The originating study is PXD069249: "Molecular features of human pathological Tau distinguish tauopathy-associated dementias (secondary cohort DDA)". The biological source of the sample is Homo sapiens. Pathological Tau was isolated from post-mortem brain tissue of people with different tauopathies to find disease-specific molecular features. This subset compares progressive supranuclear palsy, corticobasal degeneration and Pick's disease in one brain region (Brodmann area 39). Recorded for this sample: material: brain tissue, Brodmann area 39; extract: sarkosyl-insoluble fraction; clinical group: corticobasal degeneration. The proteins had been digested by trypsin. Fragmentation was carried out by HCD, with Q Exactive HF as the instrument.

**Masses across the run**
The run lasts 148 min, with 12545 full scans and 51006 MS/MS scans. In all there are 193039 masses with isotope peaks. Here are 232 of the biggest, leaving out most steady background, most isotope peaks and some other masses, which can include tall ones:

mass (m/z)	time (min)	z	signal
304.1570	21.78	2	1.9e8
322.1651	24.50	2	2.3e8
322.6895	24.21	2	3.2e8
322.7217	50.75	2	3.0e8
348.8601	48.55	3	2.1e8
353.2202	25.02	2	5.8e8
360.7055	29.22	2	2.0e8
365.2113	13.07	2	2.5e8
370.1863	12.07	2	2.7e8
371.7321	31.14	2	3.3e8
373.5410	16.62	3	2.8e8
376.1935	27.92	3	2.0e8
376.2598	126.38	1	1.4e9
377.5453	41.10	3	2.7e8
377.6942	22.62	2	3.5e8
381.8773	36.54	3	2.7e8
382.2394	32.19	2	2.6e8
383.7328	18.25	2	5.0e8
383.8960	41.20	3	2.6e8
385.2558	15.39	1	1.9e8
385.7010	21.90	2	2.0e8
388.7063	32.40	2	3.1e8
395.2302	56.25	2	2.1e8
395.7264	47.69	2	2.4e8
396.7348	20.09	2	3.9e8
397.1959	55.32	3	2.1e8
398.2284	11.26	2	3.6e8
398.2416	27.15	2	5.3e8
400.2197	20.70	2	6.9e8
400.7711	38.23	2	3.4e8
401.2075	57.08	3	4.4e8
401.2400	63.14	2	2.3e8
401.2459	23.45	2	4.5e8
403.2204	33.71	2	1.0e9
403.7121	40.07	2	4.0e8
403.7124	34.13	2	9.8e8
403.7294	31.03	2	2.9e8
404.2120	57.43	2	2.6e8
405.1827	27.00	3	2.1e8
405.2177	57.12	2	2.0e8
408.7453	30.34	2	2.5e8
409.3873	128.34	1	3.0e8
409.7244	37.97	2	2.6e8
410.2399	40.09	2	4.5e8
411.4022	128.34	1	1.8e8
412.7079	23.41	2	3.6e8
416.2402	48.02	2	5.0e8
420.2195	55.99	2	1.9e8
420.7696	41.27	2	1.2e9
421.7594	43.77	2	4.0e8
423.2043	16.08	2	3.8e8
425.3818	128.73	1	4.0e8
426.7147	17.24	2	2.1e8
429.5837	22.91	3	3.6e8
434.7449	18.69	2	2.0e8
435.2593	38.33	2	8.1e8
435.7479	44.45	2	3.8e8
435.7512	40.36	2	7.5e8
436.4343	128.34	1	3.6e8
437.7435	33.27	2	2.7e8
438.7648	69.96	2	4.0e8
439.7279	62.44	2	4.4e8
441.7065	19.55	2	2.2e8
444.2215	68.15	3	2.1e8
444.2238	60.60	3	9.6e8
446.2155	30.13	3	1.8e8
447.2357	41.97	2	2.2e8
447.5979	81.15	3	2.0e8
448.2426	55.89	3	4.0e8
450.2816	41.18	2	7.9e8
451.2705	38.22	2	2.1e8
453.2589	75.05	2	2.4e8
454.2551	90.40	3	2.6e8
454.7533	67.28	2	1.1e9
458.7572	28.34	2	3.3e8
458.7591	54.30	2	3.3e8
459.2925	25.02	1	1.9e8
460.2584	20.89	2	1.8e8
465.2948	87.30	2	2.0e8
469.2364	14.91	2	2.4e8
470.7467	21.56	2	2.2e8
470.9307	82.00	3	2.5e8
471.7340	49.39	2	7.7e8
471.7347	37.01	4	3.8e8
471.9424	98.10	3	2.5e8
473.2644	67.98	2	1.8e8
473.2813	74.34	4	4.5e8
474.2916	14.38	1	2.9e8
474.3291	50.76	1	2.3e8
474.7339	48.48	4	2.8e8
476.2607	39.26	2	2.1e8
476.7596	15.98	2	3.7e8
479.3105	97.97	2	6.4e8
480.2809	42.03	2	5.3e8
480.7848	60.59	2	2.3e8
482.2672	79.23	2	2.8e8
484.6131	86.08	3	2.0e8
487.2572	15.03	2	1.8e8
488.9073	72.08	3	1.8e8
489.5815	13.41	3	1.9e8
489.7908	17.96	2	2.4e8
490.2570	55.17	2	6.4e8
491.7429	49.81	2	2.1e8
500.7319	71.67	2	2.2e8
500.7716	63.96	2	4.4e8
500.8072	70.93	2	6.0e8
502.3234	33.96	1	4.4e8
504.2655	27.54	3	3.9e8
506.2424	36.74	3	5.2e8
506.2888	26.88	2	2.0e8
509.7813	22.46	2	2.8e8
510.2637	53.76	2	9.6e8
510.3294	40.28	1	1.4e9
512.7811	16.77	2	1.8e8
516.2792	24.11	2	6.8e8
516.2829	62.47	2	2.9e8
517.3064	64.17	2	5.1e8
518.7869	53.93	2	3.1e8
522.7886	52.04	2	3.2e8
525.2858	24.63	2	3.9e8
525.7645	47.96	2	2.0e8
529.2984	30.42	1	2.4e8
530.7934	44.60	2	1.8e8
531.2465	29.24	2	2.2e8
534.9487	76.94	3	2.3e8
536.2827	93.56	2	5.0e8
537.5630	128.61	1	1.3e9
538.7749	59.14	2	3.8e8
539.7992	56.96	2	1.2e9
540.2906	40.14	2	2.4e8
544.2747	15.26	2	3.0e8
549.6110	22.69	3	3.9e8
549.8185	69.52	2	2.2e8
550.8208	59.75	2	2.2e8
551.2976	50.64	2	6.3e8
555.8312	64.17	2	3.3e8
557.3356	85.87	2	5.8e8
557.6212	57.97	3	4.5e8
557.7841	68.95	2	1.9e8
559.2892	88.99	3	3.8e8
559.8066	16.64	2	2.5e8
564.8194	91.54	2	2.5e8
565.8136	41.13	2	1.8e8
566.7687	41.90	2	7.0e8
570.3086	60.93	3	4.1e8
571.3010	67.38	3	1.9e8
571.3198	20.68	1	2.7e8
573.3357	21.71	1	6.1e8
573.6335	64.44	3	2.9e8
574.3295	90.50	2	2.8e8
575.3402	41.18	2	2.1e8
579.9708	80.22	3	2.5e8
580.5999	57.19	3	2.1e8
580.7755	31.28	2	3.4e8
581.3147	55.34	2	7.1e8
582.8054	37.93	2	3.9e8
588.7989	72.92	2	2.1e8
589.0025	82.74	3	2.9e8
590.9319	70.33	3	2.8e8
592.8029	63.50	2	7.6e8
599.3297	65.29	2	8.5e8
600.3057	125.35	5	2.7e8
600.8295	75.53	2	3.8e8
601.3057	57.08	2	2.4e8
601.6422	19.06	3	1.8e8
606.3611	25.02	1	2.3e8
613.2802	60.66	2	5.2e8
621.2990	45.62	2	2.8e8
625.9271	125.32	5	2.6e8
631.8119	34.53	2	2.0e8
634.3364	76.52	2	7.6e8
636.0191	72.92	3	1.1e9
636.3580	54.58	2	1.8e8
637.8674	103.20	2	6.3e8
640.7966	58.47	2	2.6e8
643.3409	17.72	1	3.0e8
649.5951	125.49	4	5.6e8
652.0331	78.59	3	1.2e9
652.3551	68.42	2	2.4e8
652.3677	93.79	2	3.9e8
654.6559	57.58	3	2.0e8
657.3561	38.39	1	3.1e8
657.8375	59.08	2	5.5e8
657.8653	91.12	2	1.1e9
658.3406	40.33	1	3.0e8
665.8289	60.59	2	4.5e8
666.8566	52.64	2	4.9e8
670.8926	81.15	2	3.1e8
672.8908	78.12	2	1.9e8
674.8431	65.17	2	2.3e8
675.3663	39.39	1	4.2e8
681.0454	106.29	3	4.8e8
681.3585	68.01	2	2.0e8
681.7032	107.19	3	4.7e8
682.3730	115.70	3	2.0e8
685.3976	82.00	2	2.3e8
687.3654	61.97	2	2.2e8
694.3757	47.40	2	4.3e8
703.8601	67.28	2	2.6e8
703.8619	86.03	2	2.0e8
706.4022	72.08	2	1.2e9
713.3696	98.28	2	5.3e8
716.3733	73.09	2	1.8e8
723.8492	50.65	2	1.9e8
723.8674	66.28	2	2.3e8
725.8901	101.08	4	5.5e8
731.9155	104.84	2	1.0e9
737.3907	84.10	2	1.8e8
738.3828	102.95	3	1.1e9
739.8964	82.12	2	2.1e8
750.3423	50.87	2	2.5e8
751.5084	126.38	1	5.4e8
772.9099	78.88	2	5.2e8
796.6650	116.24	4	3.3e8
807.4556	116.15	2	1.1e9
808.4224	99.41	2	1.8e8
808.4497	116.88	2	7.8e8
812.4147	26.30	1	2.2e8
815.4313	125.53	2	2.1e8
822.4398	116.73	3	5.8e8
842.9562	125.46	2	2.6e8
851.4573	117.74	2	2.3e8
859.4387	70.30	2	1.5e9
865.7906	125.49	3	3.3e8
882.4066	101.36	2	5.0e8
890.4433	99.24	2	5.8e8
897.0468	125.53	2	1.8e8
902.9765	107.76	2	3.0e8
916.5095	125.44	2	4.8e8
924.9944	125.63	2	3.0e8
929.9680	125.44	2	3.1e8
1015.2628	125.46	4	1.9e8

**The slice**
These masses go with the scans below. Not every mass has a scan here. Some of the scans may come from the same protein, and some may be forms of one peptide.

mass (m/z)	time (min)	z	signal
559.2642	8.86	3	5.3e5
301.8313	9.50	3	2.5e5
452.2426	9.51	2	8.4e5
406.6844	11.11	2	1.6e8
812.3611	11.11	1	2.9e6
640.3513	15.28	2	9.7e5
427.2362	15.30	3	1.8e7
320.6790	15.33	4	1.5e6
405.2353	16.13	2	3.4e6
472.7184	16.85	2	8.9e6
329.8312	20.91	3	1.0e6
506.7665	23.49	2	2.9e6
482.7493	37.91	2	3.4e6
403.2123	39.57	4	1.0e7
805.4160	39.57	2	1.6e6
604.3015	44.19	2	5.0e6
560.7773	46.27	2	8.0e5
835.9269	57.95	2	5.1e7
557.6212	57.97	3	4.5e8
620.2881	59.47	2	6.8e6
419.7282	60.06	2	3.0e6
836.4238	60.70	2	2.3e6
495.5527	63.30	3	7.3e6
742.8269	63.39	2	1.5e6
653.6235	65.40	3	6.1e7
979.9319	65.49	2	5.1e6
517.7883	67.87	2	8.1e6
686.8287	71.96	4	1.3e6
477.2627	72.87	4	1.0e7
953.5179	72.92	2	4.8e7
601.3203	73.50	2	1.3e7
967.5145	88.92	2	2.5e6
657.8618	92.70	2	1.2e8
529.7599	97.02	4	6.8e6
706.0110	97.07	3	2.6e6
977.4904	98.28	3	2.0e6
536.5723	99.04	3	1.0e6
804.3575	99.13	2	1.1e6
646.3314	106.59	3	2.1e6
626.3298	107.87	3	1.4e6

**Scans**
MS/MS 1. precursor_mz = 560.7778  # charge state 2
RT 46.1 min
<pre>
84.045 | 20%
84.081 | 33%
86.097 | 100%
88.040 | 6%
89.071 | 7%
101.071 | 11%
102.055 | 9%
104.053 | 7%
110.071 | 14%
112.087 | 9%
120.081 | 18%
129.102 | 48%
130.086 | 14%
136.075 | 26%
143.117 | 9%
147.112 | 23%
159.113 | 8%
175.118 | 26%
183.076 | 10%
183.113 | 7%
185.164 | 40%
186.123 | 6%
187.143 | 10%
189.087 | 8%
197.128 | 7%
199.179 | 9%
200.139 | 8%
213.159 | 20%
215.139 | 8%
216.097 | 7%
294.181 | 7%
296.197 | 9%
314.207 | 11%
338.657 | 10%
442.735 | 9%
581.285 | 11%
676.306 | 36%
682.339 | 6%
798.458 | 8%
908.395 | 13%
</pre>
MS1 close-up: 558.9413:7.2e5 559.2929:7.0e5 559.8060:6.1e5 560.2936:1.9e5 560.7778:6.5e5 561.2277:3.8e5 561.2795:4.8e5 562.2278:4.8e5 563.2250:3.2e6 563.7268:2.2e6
First choice: VLTMPETC(+71.04)R
Assignment confidence: 0.95
Protein: 26S proteasome non-ATPase regulatory subunit 1 (PSMD1, Q99460)
Peak annotations: immonium E-H2O = 84.045, immonium L/I = 86.097, immonium E = 102.055, immonium M = 104.053, immonium R-NH3 = 112.087, y1 = 175.118, a2 = 185.164, LT-CO internal = 187.143, LT-H2O internal = 197.128, b2 = 213.159, LT internal = 215.139, b3-H2O = 296.197, b3 = 314.207, y5 2+ = 338.657, y5 = 676.306, y7 = 908.395

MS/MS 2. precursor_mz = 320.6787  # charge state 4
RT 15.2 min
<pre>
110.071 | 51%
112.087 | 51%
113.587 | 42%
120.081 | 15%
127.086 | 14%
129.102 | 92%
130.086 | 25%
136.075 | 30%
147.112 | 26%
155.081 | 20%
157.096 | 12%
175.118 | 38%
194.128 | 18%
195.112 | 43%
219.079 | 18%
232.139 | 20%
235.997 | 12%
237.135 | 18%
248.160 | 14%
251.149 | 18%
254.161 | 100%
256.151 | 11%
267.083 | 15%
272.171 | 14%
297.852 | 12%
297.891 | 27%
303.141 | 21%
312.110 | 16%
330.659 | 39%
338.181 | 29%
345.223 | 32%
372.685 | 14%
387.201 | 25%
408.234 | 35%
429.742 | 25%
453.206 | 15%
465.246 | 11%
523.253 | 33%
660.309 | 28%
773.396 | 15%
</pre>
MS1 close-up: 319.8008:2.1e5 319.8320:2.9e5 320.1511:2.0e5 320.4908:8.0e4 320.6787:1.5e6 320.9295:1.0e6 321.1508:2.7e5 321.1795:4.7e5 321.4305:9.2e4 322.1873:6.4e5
First choice: RPPGVLHC(+71.04)TTK
Assignment confidence: 0.99
Protein: 2',3'-cyclic-nucleotide 3'-phosphodiesterase (CNP, P09543)
Peak annotations: immonium H = 110.071, immonium R-NH3 = 112.087, y1-H2O = 129.102, y1-NH3 = 130.086, y1 = 147.112, b2-NH3 = 237.135, y2 = 248.160, b2 = 254.161, y5 2+ = 330.659, y6 2+ = 387.201, b4 = 408.234, y8 2+ = 465.246, y4 = 523.253, y5 = 660.309, y6 = 773.396

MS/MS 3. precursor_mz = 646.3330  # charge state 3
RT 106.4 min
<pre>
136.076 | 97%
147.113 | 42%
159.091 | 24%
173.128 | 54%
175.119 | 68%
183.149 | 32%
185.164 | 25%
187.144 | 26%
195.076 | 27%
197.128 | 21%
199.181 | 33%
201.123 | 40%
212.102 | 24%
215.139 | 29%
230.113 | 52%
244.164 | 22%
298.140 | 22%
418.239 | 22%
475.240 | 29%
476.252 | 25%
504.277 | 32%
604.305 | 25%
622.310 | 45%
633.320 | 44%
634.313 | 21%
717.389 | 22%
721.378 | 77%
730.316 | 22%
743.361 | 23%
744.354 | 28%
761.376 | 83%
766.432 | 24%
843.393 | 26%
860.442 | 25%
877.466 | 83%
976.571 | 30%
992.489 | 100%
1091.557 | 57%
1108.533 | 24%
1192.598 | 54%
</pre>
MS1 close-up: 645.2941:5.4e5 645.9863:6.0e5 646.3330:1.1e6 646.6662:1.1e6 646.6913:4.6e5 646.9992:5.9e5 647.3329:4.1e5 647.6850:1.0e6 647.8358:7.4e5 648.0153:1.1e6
First choice: TQDTVSLTVDGVVFHYR
Assignment confidence: 0.99
Protein: Versican core protein (VCAN, P13611)
Peak annotations: immonium Y = 136.076, TV-CO internal = 173.128, y1 = 175.119, LT-CO internal = 187.144, LT-H2O internal = 197.128, TV internal = 201.123, b2-H2O = 212.102, LT internal = 215.139, b2 = 230.113, y3 = 475.240, y4 = 622.310, y5 = 721.378, y7-NH3 = 860.442, y7 = 877.466, y8 = 992.489, y9 = 1091.557, y10 = 1192.598

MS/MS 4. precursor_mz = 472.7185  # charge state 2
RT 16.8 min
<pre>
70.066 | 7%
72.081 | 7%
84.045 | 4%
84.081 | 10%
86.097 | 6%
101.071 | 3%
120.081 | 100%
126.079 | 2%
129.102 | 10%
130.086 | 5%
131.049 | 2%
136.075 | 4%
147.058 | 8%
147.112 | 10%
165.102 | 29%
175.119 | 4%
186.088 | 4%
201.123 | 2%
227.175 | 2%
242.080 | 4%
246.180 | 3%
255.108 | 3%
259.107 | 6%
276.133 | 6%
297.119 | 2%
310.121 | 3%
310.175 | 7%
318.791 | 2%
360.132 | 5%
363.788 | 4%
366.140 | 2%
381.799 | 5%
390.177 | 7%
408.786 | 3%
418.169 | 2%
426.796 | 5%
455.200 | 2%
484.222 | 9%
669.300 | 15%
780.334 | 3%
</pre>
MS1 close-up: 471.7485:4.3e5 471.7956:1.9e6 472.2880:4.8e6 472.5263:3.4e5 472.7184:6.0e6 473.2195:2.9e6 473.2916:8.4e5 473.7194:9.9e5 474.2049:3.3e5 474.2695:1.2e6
First choice: FQGQC(+71.04)YK
Assignment confidence: 0.99
Protein: Versican core protein (VCAN, P13611)
Peak annotations: immonium Q-NH3 = 84.045, immonium K-NH3 = 84.081, immonium Q = 101.071, immonium F = 120.081, y1-H2O = 129.102, y1-NH3 = 130.086, immonium Y = 136.075, y1 = 147.112, QG internal = 186.088, b2-NH3 = 259.107, b2 = 276.133, y2 = 310.175, GQC(+71.04) internal = 360.132, y3 = 484.222, y5 = 669.300, y6-NH3 = 780.334

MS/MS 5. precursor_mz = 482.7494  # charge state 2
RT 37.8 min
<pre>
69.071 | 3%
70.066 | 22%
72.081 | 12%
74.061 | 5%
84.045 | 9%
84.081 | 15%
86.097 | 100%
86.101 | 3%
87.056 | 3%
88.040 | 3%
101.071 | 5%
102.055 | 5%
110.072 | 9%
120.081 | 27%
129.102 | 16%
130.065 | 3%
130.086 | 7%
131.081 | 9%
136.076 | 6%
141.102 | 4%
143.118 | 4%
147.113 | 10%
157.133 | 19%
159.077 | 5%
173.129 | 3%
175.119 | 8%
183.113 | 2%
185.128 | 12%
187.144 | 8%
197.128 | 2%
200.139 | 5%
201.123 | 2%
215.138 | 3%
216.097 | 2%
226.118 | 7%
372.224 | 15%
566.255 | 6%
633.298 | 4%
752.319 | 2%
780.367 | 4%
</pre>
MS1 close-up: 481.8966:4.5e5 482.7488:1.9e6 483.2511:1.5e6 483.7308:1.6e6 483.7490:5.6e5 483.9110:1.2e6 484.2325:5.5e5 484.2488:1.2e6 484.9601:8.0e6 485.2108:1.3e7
First choice: IAFSC(+71.04)PQK
Assignment confidence: 0.98
Protein: Glyoxalase domain-containing protein 4 (GLOD4, Q9HC38)
Peak annotations: immonium P = 70.066, immonium Q-NH3 = 84.045, immonium K-NH3 = 84.081, immonium L/I = 86.097, immonium Q = 101.071, immonium F = 120.081, y1-H2O = 129.102, y1-NH3 = 130.086, y1 = 147.113, a2 = 157.133, b2 = 185.128, PQ internal = 226.118, y3 = 372.224, y5 = 633.298, y6 = 780.367

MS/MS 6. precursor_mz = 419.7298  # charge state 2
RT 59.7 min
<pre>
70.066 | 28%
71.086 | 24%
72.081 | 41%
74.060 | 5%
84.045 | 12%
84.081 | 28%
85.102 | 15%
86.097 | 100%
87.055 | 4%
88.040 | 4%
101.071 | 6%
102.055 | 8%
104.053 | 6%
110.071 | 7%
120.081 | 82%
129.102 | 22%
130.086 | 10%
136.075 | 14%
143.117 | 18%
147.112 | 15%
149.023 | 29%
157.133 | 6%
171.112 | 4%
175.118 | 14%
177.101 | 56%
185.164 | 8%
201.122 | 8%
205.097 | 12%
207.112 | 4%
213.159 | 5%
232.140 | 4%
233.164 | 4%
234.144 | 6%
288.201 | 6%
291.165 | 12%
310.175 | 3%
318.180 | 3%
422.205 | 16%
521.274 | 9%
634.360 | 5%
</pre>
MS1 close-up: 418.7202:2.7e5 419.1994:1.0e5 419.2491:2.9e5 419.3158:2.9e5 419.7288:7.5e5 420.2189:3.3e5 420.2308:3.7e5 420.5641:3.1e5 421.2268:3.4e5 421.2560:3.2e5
First choice: GFLVMGSK
Assignment confidence: 0.99
Protein: Band 4.1-like protein 1 (EPB41L1, Q9H4G0)
Peak annotations: immonium V = 72.081, immonium K-NH3 = 84.081, immonium L/I = 86.097, immonium M = 104.053, immonium F = 120.081, y1-H2O = 129.102, y1-NH3 = 130.086, y1 = 147.112, a2 = 177.101, LV-CO internal = 185.164, b2 = 205.097, LV internal = 213.159, y2 = 234.144, y3 = 291.165, b3 = 318.180, y4 = 422.205, y5 = 521.274, y6 = 634.360

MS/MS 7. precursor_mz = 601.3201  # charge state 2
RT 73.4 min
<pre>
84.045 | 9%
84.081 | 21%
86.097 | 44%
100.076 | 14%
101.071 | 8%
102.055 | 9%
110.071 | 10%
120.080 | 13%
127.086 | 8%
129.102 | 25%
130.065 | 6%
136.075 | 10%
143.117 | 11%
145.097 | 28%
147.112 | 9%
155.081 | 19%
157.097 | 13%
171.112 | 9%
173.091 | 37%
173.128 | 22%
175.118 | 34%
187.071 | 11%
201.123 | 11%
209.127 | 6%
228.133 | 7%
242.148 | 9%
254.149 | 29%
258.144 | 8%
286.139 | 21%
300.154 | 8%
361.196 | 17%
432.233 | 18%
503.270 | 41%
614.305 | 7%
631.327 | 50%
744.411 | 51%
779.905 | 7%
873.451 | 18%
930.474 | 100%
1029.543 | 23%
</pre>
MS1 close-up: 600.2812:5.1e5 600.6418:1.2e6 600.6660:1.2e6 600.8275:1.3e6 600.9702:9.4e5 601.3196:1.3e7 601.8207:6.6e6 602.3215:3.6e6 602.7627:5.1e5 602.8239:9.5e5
First choice: ATVGELQAAWR
Assignment confidence: 0.99
Protein: Versican core protein (VCAN, P13611)
Peak annotations: immonium E-H2O = 84.045, immonium L/I = 86.097, immonium Q = 101.071, immonium E = 102.055, VG-CO internal = 129.102, a2 = 145.097, b2-H2O = 155.081, VG internal = 157.097, b2 = 173.091, TV-CO internal = 173.128, y1 = 175.118, GE internal = 187.071, TV internal = 201.123, LQ internal = 242.148, b3-H2O = 254.149, TVG internal = 258.144, VGE internal = 286.139, GEL internal = 300.154, y2 = 361.196, y3 = 432.233, y4 = 503.270, y5-NH3 = 614.305, y5 = 631.327, y6 = 744.411, y7 = 873.451, y8 = 930.474, y9 = 1029.543

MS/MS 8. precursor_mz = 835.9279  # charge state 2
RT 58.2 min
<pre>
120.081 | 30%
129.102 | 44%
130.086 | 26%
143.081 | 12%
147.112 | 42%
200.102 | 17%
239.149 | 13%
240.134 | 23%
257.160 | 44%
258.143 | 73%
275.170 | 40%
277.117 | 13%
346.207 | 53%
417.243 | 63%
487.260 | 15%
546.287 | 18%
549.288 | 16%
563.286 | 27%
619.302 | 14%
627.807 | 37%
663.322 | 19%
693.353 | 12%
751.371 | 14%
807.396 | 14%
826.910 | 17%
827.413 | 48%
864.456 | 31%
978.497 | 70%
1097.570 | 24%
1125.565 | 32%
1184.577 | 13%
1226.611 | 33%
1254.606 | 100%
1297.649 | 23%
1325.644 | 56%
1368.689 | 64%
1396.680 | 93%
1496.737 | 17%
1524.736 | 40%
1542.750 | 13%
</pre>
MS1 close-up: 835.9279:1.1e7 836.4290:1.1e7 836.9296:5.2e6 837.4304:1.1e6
First choice: AATSRYTLNFEAAQK
Assignment confidence: 0.99
Protein: Versican core protein (VCAN, P13611)
Peak annotations: immonium F = 120.081, y1-H2O = 129.102, y1-NH3 = 130.086, b2 = 143.081, y1 = 147.112, AQ internal = 200.102, y2-H2O = 257.160, y2-NH3 = 258.143, y2 = 275.170, FE internal = 277.117, y3 = 346.207, y4 = 417.243, b5 = 487.260, y5 = 546.287, b10 2+ = 563.286, b11 2+ = 627.807, b12 2+ = 663.322, y6 = 693.353, b7 = 751.371, y7 = 807.396, precursor-NH3 2+ = 827.413, b8 = 864.456, b9 = 978.497, a10 = 1097.570, b10 = 1125.565, a11 = 1226.611, b11 = 1254.606, a12 = 1297.649, b12 = 1325.644, a13 = 1368.689, b13 = 1396.680, a14 = 1496.737, b14 = 1524.736

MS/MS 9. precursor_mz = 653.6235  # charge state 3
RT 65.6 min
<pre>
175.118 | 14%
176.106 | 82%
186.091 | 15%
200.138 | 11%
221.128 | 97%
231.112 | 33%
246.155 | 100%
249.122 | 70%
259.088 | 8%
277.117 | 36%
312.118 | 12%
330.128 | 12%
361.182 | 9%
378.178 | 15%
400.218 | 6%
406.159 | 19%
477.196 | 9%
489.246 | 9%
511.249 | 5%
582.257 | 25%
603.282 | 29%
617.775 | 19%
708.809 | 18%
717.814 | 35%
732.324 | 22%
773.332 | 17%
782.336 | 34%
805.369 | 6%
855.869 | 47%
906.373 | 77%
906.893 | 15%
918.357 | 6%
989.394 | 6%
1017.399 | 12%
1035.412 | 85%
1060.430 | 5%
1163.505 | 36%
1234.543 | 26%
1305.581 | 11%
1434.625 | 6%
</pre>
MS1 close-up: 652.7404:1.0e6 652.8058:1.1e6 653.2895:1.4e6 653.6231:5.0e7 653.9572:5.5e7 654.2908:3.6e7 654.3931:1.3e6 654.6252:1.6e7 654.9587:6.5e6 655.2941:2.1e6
First choice: FTFEEAAKEC(+71.04)ENQDAR
Assignment confidence: 0.99
Protein: Versican core protein (VCAN, P13611)
Peak annotations: y1 = 175.118, AK internal = 200.138, a2 = 221.128, b2-H2O = 231.112, y2 = 246.155, b2 = 249.122, FE internal = 277.117, EEA-H2O internal = 312.118, EEA internal = 330.128, y3 = 361.182, b3-H2O = 378.178, EAAK internal = 400.218, FEE internal = 406.159, FEEA internal = 477.196, y9 2+ = 582.257, y5 = 603.282, y10 2+ = 617.775, y12-H2O 2+ = 708.809, y12 2+ = 717.814, y6 = 732.324, y13-H2O 2+ = 773.332, y13 2+ = 782.336, y14 2+ = 855.869, y7 = 906.373, y8-H2O = 1017.399, y8 = 1035.412, y9 = 1163.505, y10 = 1234.543, y11 = 1305.581, y12 = 1434.625

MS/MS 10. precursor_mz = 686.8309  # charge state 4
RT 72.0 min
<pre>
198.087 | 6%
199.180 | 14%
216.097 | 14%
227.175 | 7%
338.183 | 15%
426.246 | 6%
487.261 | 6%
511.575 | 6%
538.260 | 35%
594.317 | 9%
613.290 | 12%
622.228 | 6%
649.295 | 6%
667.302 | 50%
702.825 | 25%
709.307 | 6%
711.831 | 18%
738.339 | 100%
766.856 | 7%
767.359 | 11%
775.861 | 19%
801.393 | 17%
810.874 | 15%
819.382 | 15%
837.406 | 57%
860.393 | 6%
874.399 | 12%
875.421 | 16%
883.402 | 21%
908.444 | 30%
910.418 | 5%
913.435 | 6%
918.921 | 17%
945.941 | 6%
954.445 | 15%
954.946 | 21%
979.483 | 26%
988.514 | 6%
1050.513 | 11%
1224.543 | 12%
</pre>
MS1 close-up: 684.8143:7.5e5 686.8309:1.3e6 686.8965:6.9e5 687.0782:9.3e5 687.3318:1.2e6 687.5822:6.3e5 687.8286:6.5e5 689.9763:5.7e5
First choice: TVHQNSVFHC(+71.04)PTQSQAAVAESFER
Assignment confidence: 0.90
Protein: Kynurenine--oxoglutarate transaminase 1 (KYAT1, Q16773)
Peak annotations: QS-H2O internal = 198.087, QS internal = 216.097, b3 = 338.183, y4 = 538.260, PTQSQA internal = 613.290, b6-H2O = 649.295, y5 = 667.302, b12-H2O 2+ = 702.825, b12 2+ = 711.831, y6 = 738.339, b13-H2O 2+ = 766.856, b13-H2O 2+ isotope = 767.359, b13 2+ = 775.861, b14 2+ = 819.382, y7 = 837.406, b15-H2O 2+ = 874.399, b15 2+ = 883.402, y8 = 908.444, b16-NH3 2+ = 910.418, b16 2+ = 918.921, b17-NH3 2+ = 945.941, b17 2+ = 954.445, b17 2+ isotope = 954.946, y9 = 979.483, b9 = 1050.513, b10 = 1224.543

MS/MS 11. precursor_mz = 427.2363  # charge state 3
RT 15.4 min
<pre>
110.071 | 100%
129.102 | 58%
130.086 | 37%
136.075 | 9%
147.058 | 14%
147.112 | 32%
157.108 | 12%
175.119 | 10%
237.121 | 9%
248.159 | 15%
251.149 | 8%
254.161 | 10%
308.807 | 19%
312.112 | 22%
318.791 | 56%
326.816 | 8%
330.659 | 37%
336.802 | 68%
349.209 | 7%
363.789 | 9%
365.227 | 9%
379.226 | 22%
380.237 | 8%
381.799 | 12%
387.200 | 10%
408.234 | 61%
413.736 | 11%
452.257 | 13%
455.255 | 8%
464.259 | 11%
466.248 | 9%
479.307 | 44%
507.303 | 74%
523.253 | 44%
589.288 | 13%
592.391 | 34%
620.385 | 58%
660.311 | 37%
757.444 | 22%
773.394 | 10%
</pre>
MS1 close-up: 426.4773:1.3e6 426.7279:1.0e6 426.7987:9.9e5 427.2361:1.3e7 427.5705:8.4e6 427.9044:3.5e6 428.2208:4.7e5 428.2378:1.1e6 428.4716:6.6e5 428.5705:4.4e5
The same neutral mass as scan 2, at another charge and at about the same time. The peaks in common include scan 2's b4, y1, y2, y4, y5, y5 2+, y6 and y6 2+.
First choice: RPPGVLHC(+71.04)TTK
Assignment confidence: 0.99
Protein: 2',3'-cyclic-nucleotide 3'-phosphodiesterase (CNP, P09543)
Peak annotations: immonium H = 110.071, y1-H2O = 129.102, y1-NH3 = 130.086, y1 = 147.112, y2 = 248.159, LH internal = 251.149, b2 = 254.161, HC(+71.04) internal = 312.112, y5 2+ = 330.659, y3 = 349.209, b7 2+ = 379.226, a4 = 380.237, y6 2+ = 387.200, b4 = 408.234, b8 2+ = 466.248, a5 = 479.307, b5 = 507.303, y4 = 523.253, a6 = 592.391, b6 = 620.385, y5 = 660.311, b7 = 757.444, y6 = 773.394

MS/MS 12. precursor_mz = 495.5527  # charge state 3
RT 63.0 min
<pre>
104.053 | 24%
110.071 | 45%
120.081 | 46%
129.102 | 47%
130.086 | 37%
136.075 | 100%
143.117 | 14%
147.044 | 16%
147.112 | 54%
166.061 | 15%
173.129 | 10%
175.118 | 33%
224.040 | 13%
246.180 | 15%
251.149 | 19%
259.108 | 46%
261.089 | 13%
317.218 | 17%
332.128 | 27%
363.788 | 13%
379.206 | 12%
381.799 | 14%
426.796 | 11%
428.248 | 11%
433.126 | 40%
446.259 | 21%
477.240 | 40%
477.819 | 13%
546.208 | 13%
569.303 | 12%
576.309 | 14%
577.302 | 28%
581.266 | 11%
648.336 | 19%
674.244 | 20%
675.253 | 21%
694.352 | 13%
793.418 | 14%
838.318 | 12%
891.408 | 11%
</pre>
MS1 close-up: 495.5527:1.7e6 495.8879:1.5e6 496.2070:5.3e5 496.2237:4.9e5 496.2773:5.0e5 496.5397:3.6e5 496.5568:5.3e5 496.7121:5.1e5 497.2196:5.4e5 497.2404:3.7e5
First choice: IHQIEYAMEAVK + an iron(III) ion in place of three protons (+52.911 Da) (site open)
Assignment confidence: 0.90
Protein: Proteasome subunit alpha type-1 (PSMA1, P25786)
Peak annotations: immonium M = 104.053, immonium H = 110.071, y1-H2O = 129.102, y1-NH3 = 130.086, immonium Y = 136.075, y1 = 147.112, y2 = 246.180, b2 = 251.149, ME internal = 261.089, y3 = 317.218, AME internal = 332.128, b3 = 379.206, y4-H2O = 428.248, y4 = 446.259, y5 = 577.302, y6 = 648.336, b5 = 674.244

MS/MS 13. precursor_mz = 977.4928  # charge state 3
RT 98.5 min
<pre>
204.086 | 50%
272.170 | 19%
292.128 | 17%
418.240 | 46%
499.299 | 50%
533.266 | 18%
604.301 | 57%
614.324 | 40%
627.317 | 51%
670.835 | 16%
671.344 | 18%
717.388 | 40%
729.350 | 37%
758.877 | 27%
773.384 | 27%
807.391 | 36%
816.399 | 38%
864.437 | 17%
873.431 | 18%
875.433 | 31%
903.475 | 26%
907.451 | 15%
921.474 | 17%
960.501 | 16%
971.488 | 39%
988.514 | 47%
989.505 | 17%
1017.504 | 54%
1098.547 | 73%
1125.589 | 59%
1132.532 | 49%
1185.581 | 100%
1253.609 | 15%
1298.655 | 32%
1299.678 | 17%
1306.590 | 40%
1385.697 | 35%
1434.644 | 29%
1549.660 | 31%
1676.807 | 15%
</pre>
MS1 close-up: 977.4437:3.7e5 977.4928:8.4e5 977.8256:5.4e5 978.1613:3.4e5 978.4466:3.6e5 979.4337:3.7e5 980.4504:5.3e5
First choice: HIENQLGVSFQSHLPELQQFQHEGK
Assignment confidence: 0.60
Protein: Zinc finger protein 665 (ZNF665, Q9H7R5), if the peptide is right
Peak annotations: b11 2+ = 627.317, b12 2+ = 670.835, y7 = 873.431, b9-H2O = 960.501, precursor-H2O 3+ = 971.488, y19 2+ = 1098.547, b10 = 1125.589, b11 = 1253.609

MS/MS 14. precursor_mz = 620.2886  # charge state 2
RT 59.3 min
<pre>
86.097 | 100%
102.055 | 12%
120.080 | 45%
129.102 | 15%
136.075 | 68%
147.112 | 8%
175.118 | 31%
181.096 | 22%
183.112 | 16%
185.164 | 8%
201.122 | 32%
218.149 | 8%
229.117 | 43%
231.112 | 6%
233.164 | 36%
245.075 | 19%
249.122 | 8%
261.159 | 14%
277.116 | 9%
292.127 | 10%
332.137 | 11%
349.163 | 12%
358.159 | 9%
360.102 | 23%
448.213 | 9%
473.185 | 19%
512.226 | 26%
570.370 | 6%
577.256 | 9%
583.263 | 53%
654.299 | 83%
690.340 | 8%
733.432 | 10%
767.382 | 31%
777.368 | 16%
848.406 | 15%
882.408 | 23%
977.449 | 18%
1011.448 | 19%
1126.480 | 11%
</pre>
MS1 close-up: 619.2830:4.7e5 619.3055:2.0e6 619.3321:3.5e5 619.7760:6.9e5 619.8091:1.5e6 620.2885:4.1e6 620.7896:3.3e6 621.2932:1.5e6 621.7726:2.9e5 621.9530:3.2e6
First choice: LDEDLAAYC(+71.04)R
Assignment confidence: 0.99
Protein: 2',3'-cyclic-nucleotide 3'-phosphodiesterase (CNP, P09543)
Peak annotations: immonium L/I = 86.097, immonium E = 102.055, immonium Y = 136.075, y1 = 175.118, a2 = 201.122, b2 = 229.117, DE internal = 245.075, y2-NH3 = 332.137, y2 = 349.163, b3 = 358.159, DED internal = 360.102, b4 = 473.185, y3 = 512.226, y4 = 583.263, y5 = 654.299, y6 = 767.382, y7 = 882.408, y8 = 1011.448, y9 = 1126.480
Probably mixed in: LFEASIETGDR, charge 2, m/z 619.31; its peaks: b2 = 261.159, y4 = 448.213, y5 = 577.256, y6 = 690.340, y7 = 777.368, y8 = 848.406, y9 = 977.449

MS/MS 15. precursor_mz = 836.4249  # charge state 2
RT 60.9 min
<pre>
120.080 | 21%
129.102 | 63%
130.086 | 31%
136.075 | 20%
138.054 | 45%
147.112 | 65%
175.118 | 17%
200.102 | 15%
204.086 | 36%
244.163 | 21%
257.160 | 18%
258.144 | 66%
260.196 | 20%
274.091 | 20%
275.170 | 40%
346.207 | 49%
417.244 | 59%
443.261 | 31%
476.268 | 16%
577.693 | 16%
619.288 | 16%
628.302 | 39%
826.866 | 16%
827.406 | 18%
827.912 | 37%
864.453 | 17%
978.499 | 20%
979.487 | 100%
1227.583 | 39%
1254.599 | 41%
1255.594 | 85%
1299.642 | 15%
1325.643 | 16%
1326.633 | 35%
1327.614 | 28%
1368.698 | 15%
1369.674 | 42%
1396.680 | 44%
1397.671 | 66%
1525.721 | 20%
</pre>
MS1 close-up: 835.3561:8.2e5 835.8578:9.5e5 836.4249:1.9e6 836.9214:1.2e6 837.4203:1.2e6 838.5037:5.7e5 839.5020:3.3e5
Against scan 8, this peptide measures about 0.99 Da heavier. Recurring here: that scan's b8, y1, y2, y3 and y4. Shifted by that mass, divided by the ion's charge: that scan's b9 to 979.487, b11 to 1255.594, b11 2+ to 628.302, b12 to 1326.633, b13 to 1397.671.
First choice: AATSRYTLN(+0.98)FEAAQK
Assignment confidence: 0.80
Protein: Versican core protein (VCAN, P13611), if the peptide is right
Peak annotations: immonium F = 120.080, y1-H2O = 129.102, y1-NH3 = 130.086, immonium Y = 136.075, y1 = 147.112, AQ internal = 200.102, y2-H2O = 257.160, y2-NH3 = 258.144, y2 = 275.170, y3 = 346.207, y4 = 417.244, b11-H2O 2+ = 619.288, b11 2+ = 628.302, precursor-H2O 2+ = 827.406, precursor-NH3 2+ = 827.912, b8 = 864.453, b9 = 979.487, b11 = 1255.594, b12 = 1326.633, a13 = 1369.674, b13 = 1397.671, b14 = 1525.721

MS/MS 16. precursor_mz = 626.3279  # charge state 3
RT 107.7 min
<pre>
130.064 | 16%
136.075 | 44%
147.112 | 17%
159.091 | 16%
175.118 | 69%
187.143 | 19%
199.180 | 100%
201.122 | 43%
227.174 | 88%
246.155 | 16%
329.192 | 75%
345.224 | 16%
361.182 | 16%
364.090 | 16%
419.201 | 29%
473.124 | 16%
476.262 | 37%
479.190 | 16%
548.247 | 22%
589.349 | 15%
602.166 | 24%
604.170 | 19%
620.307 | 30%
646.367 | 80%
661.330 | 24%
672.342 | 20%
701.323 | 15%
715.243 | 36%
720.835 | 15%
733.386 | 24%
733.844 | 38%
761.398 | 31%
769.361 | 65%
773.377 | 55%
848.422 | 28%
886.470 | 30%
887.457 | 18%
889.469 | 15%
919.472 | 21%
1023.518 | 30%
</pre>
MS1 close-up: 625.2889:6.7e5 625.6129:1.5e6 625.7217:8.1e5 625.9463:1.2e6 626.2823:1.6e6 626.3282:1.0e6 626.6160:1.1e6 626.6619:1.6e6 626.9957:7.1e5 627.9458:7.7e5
First choice: LLLPGWC(+71.04)HLTVEDGPR
Assignment confidence: 0.99
Protein: Neurochondrin (NCDN, Q9UBB6)
Peak annotations: immonium W = 159.091, y1 = 175.118, a2 = 199.180, TV internal = 201.122, b2 = 227.174, y3 = 329.192, y12 2+ = 720.835, y13 2+ = 769.361, y7 = 773.377, y9 = 1023.518

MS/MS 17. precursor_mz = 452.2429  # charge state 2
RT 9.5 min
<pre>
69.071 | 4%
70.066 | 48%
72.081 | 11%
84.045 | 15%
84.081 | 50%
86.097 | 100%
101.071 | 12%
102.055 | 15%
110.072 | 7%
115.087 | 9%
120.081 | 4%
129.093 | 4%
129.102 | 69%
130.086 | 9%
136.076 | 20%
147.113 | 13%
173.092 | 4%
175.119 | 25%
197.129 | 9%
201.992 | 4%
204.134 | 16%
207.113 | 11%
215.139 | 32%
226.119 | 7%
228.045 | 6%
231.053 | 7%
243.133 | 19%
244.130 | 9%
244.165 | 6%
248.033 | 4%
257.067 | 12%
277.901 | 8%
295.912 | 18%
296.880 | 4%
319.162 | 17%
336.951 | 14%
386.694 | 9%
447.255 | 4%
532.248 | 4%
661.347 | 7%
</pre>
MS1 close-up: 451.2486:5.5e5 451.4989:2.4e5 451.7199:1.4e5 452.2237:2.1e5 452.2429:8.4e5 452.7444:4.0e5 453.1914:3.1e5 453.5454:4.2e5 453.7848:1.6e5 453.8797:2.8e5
First choice: IEVDKN(+0.98)GK
Assignment confidence: 0.99
Protein: Versican core protein (VCAN, P13611)
Peak annotations: immonium V = 72.081, immonium E-H2O = 84.045, immonium K-NH3 = 84.081, immonium L/I = 86.097, immonium E = 102.055, y1-H2O = 129.102, y1-NH3 = 130.086, y1 = 147.113, y2 = 204.134, a2 = 215.139, b2 = 243.133, y3 = 319.162, y7-H2O 2+ = 386.694, y4 = 447.255, y6 = 661.347

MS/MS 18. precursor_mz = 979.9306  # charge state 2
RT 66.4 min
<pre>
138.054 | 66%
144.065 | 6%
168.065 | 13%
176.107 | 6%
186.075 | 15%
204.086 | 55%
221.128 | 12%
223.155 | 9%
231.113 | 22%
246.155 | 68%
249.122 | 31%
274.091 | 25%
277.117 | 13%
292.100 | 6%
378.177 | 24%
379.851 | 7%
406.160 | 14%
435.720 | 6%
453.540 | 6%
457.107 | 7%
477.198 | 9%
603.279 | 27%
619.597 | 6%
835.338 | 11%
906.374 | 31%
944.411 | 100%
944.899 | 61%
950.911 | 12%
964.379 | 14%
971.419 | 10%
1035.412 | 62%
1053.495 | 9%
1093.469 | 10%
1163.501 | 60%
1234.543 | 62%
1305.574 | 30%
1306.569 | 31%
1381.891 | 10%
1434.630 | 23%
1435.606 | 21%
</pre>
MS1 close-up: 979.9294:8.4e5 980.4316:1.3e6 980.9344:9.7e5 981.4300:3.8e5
Same neutral mass as scan 9, in a different charge state. Shared peaks include scan 9's y2, y5, y7, y8, y9, y10, y11 and y12.
First choice: FTFEEAAKEC(+71.04)ENQDAR
Assignment confidence: 0.99
Protein: Versican core protein (VCAN, P13611)
Peak annotations: a2 = 221.128, b2-H2O = 231.113, y2 = 246.155, b2 = 249.122, FE internal = 277.117, b3-H2O = 378.177, FEE internal = 406.160, FEEA internal = 477.198, y5 = 603.279, y7 = 906.374, precursor-NH3 2+ = 971.419, y8 = 1035.412, b9 = 1053.495, y9 = 1163.501, y10 = 1234.543, y11 = 1305.574, y11 isotope = 1306.569, y12 = 1434.630

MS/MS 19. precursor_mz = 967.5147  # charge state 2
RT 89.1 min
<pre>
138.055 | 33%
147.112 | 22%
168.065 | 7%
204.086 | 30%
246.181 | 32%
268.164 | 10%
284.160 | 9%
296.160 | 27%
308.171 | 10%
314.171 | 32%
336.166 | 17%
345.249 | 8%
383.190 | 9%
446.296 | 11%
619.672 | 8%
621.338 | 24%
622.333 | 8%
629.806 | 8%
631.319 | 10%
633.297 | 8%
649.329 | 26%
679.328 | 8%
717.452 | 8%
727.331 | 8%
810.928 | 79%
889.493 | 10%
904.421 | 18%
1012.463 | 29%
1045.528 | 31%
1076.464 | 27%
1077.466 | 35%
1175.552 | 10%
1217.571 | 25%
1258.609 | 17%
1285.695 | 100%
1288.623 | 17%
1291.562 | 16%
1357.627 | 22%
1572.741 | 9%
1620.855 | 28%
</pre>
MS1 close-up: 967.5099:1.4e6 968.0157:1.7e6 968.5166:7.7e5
First choice: VS(+27.99)VPTHPEAVGDASLTVVK
Assignment confidence: 0.60
Could also be: (+27.99)-VSVPTHPEAVGDASLTVVK [0.25]
These differ only in where the modification sits.
Protein: Versican core protein (VCAN, P13611)
Peak annotations under the best match: y1 = 147.112, y2 = 246.181, b3-H2O = 296.160, b3 = 314.171, PTH internal = 336.166, y3 = 345.249, y4 = 446.296, a6 = 621.338, b6-H2O = 631.319, PTHPEA internal = 633.297, b6 = 649.329, b14-H2O 2+ = 679.328, y7 = 717.452, y16 2+ = 810.928, y9 = 889.493, b10 = 1045.528, b12 = 1217.571, y13 = 1285.695, b13 = 1288.623, b14-H2O = 1357.627, y16 = 1620.855

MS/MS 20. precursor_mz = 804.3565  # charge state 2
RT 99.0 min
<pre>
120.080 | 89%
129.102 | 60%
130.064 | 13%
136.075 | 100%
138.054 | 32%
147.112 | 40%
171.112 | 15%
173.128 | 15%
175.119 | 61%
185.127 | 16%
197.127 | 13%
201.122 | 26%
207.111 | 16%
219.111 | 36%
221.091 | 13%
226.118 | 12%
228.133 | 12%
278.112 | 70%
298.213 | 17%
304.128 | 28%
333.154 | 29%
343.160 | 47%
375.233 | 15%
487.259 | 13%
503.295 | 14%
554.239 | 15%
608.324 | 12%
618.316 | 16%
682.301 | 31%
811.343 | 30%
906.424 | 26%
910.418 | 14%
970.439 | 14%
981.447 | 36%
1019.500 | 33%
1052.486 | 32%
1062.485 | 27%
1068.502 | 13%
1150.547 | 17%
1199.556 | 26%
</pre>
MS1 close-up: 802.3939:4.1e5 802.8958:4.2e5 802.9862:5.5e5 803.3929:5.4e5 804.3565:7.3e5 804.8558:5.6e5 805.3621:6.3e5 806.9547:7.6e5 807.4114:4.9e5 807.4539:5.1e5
First choice: YGGMFAAVEGAYEN(+0.98)K
Assignment confidence: 0.98
Protein: Isoform LCRMP-1 of Dihydropyrimidinase-related protein 1 (CRMP1, Q14194-2)
Peak annotations: immonium F = 120.080, y1-H2O = 129.102, immonium Y = 136.075, y1 = 147.112, AV internal = 171.112, FA internal = 219.111, b2 = 221.091, b3 = 278.112, y4 = 554.239, y6 = 682.301, y7 = 811.343, y8 = 910.418, y9 = 981.447, y10 = 1052.486, y11 = 1199.556

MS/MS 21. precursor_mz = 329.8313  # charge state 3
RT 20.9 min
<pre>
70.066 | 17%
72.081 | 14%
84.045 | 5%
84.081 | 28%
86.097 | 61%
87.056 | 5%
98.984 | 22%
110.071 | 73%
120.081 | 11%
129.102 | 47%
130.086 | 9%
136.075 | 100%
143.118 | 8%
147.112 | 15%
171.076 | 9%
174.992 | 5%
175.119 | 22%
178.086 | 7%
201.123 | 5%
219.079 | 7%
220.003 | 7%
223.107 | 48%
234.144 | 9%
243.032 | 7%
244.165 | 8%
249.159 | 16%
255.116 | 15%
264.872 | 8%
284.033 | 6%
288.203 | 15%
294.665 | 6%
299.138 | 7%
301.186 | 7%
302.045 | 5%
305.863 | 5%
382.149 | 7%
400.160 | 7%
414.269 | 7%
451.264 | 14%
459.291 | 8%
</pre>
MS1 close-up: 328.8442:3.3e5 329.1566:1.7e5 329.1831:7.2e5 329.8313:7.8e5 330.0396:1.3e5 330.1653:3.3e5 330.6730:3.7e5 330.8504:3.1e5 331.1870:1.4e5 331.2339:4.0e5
First choice: HFDHYIR
Assignment confidence: 0.98
Protein: Kynurenine--oxoglutarate transaminase 1 (KYAT1, Q16773)
Peak annotations: immonium L/I = 86.097, immonium H = 110.071, immonium F = 120.081, immonium Y = 136.075, y1 = 175.119, y2 = 288.203, y4 2+ = 294.665, b3-H2O = 382.149, b3 = 400.160, y3 = 451.264

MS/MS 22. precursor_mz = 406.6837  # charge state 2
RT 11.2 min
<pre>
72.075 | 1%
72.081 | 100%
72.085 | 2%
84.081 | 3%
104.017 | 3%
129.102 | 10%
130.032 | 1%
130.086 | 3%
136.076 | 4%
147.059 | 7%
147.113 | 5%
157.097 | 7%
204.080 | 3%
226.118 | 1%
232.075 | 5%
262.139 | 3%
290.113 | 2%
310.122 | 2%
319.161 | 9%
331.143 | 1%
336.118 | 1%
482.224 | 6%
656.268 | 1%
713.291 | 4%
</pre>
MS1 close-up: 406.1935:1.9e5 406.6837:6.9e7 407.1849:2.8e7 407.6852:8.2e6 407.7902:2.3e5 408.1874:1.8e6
First choice: VGC(+71.04)YGDK
Assignment confidence: 0.99
Protein: Versican core protein (VCAN, P13611)
Peak annotations: immonium V = 72.081, immonium K-NH3 = 84.081, a2 = 129.102, y1-NH3 = 130.086, immonium Y = 136.076, y1 = 147.113, b2 = 157.097, GC(+71.04)-CO internal = 204.080, GC(+71.04) internal = 232.075, y2 = 262.139, y3 = 319.161, b3 = 331.143, YGD internal = 336.118, y4 = 482.224, y5 = 656.268, y6 = 713.291

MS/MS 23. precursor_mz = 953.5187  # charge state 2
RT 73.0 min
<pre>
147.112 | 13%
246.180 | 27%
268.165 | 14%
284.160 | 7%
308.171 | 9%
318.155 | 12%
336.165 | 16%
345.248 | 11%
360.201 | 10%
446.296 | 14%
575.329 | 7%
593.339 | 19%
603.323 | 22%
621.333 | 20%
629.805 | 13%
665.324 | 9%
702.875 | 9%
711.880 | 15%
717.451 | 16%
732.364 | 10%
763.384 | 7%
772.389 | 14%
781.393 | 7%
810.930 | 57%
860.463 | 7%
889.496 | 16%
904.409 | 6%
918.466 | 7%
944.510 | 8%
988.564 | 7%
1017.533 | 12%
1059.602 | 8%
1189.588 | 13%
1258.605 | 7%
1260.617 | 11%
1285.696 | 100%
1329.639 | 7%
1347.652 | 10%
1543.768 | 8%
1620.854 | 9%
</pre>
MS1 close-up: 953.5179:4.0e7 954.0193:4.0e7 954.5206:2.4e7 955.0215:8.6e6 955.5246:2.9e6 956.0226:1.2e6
First choice: VSVPTHPEAVGDASLTVVK
Assignment confidence: 0.99
Protein: Versican core protein (VCAN, P13611)
Peak annotations: y1 = 147.112, y2 = 246.180, b3-H2O = 268.165, SVP internal = 284.160, PTH-H2O internal = 318.155, PTH internal = 336.165, y3 = 345.248, y4 = 446.296, a6 = 593.339, b6-H2O = 603.323, b6 = 621.333, b14-H2O 2+ = 665.324, y14-H2O 2+ = 702.875, y14 2+ = 711.880, y7 = 717.451, b16-H2O 2+ = 772.389, b16 2+ = 781.393, y16 2+ = 810.930, y17 2+ = 860.463, y9 = 889.496, b9 = 918.466, precursor-H2O 2+ = 944.510, y10 = 988.564, b10 = 1017.533, y11 = 1059.602, b12 = 1189.588, b13 = 1260.617, y13 = 1285.696, b14-H2O = 1329.639, b14 = 1347.652, b16-H2O = 1543.768, y16 = 1620.854

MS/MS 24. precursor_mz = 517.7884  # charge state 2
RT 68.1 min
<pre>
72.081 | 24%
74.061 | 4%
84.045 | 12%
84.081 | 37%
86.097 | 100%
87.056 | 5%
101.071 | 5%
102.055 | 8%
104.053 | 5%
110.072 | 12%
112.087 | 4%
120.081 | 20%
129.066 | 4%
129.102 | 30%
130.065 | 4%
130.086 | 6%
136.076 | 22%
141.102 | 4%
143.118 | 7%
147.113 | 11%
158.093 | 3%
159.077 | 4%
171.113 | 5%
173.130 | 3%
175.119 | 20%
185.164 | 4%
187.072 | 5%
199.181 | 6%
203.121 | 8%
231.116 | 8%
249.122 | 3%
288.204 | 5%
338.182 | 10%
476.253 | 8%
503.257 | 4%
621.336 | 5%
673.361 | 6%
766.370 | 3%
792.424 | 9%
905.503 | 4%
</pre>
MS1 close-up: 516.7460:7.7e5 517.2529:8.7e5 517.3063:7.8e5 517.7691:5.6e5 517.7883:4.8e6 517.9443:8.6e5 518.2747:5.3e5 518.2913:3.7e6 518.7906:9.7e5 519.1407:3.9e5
First choice: ELNQVLYR
Assignment confidence: 0.60
Protein: Z-DNA-binding protein 1 (ZBP1, Q9H171), if the peptide is right
Peak annotations: immonium V = 72.081, immonium E-H2O = 84.045, immonium L/I = 86.097, immonium N = 87.056, immonium Q = 101.071, a1 = 102.055, immonium R-NH3 = 112.087, immonium Y = 136.076, y1-NH3 = 158.093, y1 = 175.119, y2 = 338.182, y6 = 792.424, y7 = 905.503

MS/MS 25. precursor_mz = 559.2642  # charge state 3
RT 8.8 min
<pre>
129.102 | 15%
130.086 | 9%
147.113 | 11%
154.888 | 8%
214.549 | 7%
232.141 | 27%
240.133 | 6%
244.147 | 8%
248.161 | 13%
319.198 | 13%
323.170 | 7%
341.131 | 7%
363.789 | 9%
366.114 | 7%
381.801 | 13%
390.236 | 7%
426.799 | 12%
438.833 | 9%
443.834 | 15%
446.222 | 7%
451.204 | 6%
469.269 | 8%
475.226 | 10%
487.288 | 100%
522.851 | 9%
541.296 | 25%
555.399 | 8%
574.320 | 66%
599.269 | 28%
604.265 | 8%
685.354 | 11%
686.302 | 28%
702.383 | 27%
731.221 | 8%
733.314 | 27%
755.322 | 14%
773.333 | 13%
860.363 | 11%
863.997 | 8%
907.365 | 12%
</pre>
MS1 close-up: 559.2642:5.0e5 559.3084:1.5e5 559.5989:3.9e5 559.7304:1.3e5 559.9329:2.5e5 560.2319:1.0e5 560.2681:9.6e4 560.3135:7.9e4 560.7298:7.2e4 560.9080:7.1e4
First choice: KPEEDSSSNQSPAATK
Assignment confidence: 0.99
Protein: Reticulon-1 (RTN1, Q16799)
Peak annotations: y1-H2O = 129.102, y1-NH3 = 130.086, y1 = 147.113, PAA internal = 240.133, y5 2+ = 244.147, y2 = 248.161, y3 = 319.198, y4 = 390.236, y5 = 487.288, y6 = 574.320, b5 = 599.269, y7-NH3 = 685.354, b6 = 686.302, y7 = 702.383, b7-H2O = 755.322, b7 = 773.333, b8 = 860.363

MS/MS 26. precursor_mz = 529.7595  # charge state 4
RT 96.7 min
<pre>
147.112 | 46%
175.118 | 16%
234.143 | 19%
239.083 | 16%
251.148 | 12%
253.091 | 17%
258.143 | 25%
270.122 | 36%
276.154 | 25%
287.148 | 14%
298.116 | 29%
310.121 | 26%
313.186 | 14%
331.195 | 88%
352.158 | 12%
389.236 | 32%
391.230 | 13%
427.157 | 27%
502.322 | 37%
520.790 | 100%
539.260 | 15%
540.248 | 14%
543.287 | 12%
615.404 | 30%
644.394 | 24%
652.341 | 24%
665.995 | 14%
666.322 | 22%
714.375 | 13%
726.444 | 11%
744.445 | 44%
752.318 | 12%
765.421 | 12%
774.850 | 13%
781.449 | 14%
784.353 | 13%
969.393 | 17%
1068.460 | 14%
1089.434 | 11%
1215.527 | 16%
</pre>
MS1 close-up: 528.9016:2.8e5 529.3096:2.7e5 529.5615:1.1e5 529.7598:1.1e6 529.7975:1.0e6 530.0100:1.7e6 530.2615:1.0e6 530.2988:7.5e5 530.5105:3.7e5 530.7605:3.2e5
First choice: C(+71.04)YVDHLDGDVFHLTVPSK
Assignment confidence: 0.90
Protein: Versican core protein (VCAN, P13611)
Peak annotations: y1 = 147.112, y2 = 234.143, a2 = 310.121, y3-H2O = 313.186, y3 = 331.195, VDH internal = 352.158, y7 2+ = 391.230, y6 = 644.394, y13 2+ = 714.375, y7 = 781.449, b9 = 1089.434

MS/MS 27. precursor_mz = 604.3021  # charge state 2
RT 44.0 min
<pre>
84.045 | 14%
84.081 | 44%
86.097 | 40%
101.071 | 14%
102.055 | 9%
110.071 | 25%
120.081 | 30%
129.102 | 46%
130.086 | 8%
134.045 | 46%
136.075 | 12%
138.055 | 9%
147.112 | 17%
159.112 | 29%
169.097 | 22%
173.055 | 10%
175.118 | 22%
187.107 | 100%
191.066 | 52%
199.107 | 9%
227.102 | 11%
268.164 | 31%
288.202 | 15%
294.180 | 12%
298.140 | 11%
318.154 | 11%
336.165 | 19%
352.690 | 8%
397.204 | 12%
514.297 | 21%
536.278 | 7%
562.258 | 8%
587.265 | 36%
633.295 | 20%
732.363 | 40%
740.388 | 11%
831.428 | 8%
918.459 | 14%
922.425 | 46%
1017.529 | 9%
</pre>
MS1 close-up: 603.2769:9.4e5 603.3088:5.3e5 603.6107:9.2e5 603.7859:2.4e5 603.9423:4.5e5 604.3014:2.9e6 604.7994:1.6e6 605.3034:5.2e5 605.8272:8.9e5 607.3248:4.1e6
Compared with scan 23, the neutral mass is about 698.43 Da lighter. Recurring here: scan 23's b9 and b10. Moved by the same mass: scan 23's y9 to 191.066 (y2 here), y13 to 587.265 (y6 here), y16 to 922.425 (y9 here).
First choice: VSVPTHPEAVGD
Assignment confidence: 0.99
Protein: Versican core protein (VCAN, P13611)
Peak annotations: immonium E-H2O = 84.045, immonium E = 102.055, immonium H = 110.071, y1 = 134.045, a2 = 159.112, b2-H2O = 169.097, y2-H2O = 173.055, b2 = 187.107, y2 = 191.066, PT internal = 199.107, PE internal = 227.102, b3-H2O = 268.164, PEA internal = 298.140, PTH-H2O internal = 318.154, PTH internal = 336.165, PEAV internal = 397.204, PTHPE internal = 562.258, y6 = 587.265, PTHPEA internal = 633.295, b9 = 918.459, y9 = 922.425, b10 = 1017.529

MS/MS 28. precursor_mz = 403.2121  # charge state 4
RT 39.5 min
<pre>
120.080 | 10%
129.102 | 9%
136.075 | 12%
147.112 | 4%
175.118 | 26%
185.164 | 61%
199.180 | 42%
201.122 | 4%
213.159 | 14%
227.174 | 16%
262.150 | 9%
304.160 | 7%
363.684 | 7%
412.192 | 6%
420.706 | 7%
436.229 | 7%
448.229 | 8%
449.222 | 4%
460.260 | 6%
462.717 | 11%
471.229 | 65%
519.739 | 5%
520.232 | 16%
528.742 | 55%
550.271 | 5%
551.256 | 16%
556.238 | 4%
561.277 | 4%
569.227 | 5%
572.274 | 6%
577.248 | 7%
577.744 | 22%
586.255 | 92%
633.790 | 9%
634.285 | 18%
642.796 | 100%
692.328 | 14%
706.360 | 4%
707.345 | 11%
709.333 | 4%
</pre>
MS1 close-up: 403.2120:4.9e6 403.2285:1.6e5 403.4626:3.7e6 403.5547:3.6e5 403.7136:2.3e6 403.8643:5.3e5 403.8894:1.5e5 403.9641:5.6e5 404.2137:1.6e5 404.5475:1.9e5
First choice: ILVLDDTNHERER
Assignment confidence: 0.99
Protein: 2',3'-cyclic-nucleotide 3'-phosphodiesterase (CNP, P09543)
Peak annotations: y1 = 175.118, LV-CO internal = 185.164, a2 = 199.180, LV internal = 213.159, b2 = 227.174, y2 = 304.160, y5 2+ = 363.684, y6-NH3 2+ = 412.192, y6 2+ = 420.706, b11 3+ = 436.229, y3 = 460.260, y7-NH3 2+ = 462.717, y7 2+ = 471.229, y8-H2O 2+ = 519.739, y8-NH3 2+ = 520.232, y8 2+ = 528.742, y4-NH3 = 572.274, y9-H2O 2+ = 577.248, y9-NH3 2+ = 577.744, y9 2+ = 586.255, y10-H2O 2+ = 633.790, y10-NH3 2+ = 634.285, y10 2+ = 642.796, y11 2+ = 692.328, y5-NH3 = 709.333

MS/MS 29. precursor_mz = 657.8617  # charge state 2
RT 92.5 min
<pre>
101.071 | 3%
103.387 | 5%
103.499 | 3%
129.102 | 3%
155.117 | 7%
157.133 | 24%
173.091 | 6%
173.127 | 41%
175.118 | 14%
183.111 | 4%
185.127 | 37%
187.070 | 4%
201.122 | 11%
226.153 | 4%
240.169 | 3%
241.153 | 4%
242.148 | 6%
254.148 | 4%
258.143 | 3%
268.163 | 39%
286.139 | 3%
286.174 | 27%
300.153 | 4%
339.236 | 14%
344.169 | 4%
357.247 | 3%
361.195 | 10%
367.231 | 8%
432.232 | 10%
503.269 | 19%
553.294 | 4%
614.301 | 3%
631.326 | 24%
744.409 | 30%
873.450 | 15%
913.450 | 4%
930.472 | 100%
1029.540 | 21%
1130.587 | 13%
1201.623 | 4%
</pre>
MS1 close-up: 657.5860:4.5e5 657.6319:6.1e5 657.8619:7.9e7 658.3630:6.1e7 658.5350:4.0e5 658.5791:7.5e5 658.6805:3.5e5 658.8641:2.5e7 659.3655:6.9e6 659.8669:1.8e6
Relative to scan 7, this peptide measures about 113.08 Da heavier. The peaks in common include that scan's y2, y3, y4, y5, y6, y7, y8 and y9. Shifted by that mass: that scan's b2 to 286.174 (b3 here).
First choice: LATVGELQAAWR
Assignment confidence: 0.99
Protein: Versican core protein (VCAN, P13611)
Peak annotations: immonium Q = 101.071, a2 = 157.133, AT internal = 173.091, TV-CO internal = 173.127, y1 = 175.118, TV-H2O internal = 183.111, b2 = 185.127, GE internal = 187.070, TV internal = 201.122, LQ internal = 242.148, TVG internal = 258.143, b3-H2O = 268.163, VGE internal = 286.139, b3 = 286.174, GEL internal = 300.153, y2-NH3 = 344.169, y2 = 361.195, b4-H2O = 367.231, y3 = 432.232, y4 = 503.269, b6-H2O = 553.294, y5-NH3 = 614.301, y5 = 631.326, y6 = 744.409, y7 = 873.450, y8-NH3 = 913.450, y8 = 930.472, y9 = 1029.540, y10 = 1130.587, y11 = 1201.623

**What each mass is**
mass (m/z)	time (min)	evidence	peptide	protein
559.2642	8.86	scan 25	KPEEDSSSNQSPAATK	RTN1
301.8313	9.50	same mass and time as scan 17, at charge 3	IEVDKN(+0.98)GK	VCAN
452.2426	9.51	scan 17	IEVDKN(+0.98)GK	VCAN
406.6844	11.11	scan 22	VGC(+71.04)YGDK	VCAN
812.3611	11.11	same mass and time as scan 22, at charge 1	VGC(+71.04)YGDK	VCAN
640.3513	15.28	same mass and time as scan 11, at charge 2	RPPGVLHC(+71.04)TTK	CNP
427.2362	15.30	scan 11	RPPGVLHC(+71.04)TTK	CNP
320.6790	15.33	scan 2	RPPGVLHC(+71.04)TTK	CNP
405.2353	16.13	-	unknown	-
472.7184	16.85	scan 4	FQGQC(+71.04)YK	VCAN
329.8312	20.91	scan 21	HFDHYIR	KYAT1
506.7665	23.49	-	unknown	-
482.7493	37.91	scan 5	IAFSC(+71.04)PQK	GLOD4
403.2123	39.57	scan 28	ILVLDDTNHERER	CNP
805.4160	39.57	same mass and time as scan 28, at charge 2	ILVLDDTNHERER	CNP
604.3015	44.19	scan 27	VSVPTHPEAVGD	VCAN
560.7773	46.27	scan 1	VLTMPETC(+71.04)R	PSMD1
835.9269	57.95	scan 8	AATSRYTLNFEAAQK	VCAN
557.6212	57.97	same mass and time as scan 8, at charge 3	AATSRYTLNFEAAQK	VCAN
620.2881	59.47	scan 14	LDEDLAAYC(+71.04)R	CNP
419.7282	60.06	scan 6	GFLVMGSK	EPB41L1
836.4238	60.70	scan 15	AATSRYTLN(+0.98)FEAAQK (uncertain)	VCAN, if the peptide is right
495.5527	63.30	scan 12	IHQIEYAMEAVK + an iron(III) ion in place of three protons (+52.911 Da) (site open)	PSMA1
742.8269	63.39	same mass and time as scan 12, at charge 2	IHQIEYAMEAVK plus an iron(III) ion in place of three protons (+52.911 Da), site not determined	PSMA1
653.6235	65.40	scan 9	FTFEEAAKEC(+71.04)ENQDAR	VCAN
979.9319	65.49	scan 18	FTFEEAAKEC(+71.04)ENQDAR	VCAN
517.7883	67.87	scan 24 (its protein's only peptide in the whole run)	ELNQVLYR (uncertain)	ZBP1, if the peptide is right (rests on one peptide)
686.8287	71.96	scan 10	TVHQNSVFHC(+71.04)PTQSQAAVAESFER	KYAT1
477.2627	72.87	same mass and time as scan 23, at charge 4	VSVPTHPEAVGDASLTVVK	VCAN
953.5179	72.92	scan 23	VSVPTHPEAVGDASLTVVK	VCAN
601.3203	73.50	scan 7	ATVGELQAAWR	VCAN
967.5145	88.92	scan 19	VS(+27.99)VPTHPEAVGDASLTVVK (site uncertain)	VCAN
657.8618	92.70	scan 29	LATVGELQAAWR	VCAN
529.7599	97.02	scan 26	C(+71.04)YVDHLDGDVFHLTVPSK	VCAN
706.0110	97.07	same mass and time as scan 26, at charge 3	C(+71.04)YVDHLDGDVFHLTVPSK	VCAN
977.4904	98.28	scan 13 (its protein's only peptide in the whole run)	HIENQLGVSFQSHLPELQQFQHEGK (uncertain)	ZNF665, if the peptide is right (rests on one peptide)
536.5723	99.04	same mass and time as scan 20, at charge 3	YGGMFAAVEGAYEN(+0.98)K	CRMP1
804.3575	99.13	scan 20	YGGMFAAVEGAYEN(+0.98)K	CRMP1
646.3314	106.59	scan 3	TQDTVSLTVDGVVFHYR	VCAN
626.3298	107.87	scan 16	LLLPGWC(+71.04)HLTVEDGPR	NCDN

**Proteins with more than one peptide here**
- Scans 2, 11, 14 and 28: 3 peptides of 2',3'-cyclic-nucleotide 3'-phosphodiesterase (CNP, P09543). These scans cover residues 103-112, 118-130 and 245-255 of its 421 residues.
- Scans 3, 4, 7, 8, 9, 17, 18, 19, 22, 23, 26, 27 and 29: 11 peptides of Versican core protein (VCAN, P13611). These scans cover residues 69-76, 101-119, 139-170, 215-221, 243-288 and 3176-3182 of its 3396 residues. Scan 15 may belong here too.
- Scans 10 and 21: 2 peptides of Kynurenine--oxoglutarate transaminase 1 (KYAT1, Q16773). These scans cover residues 271-294 and 392-398 of its 422 residues.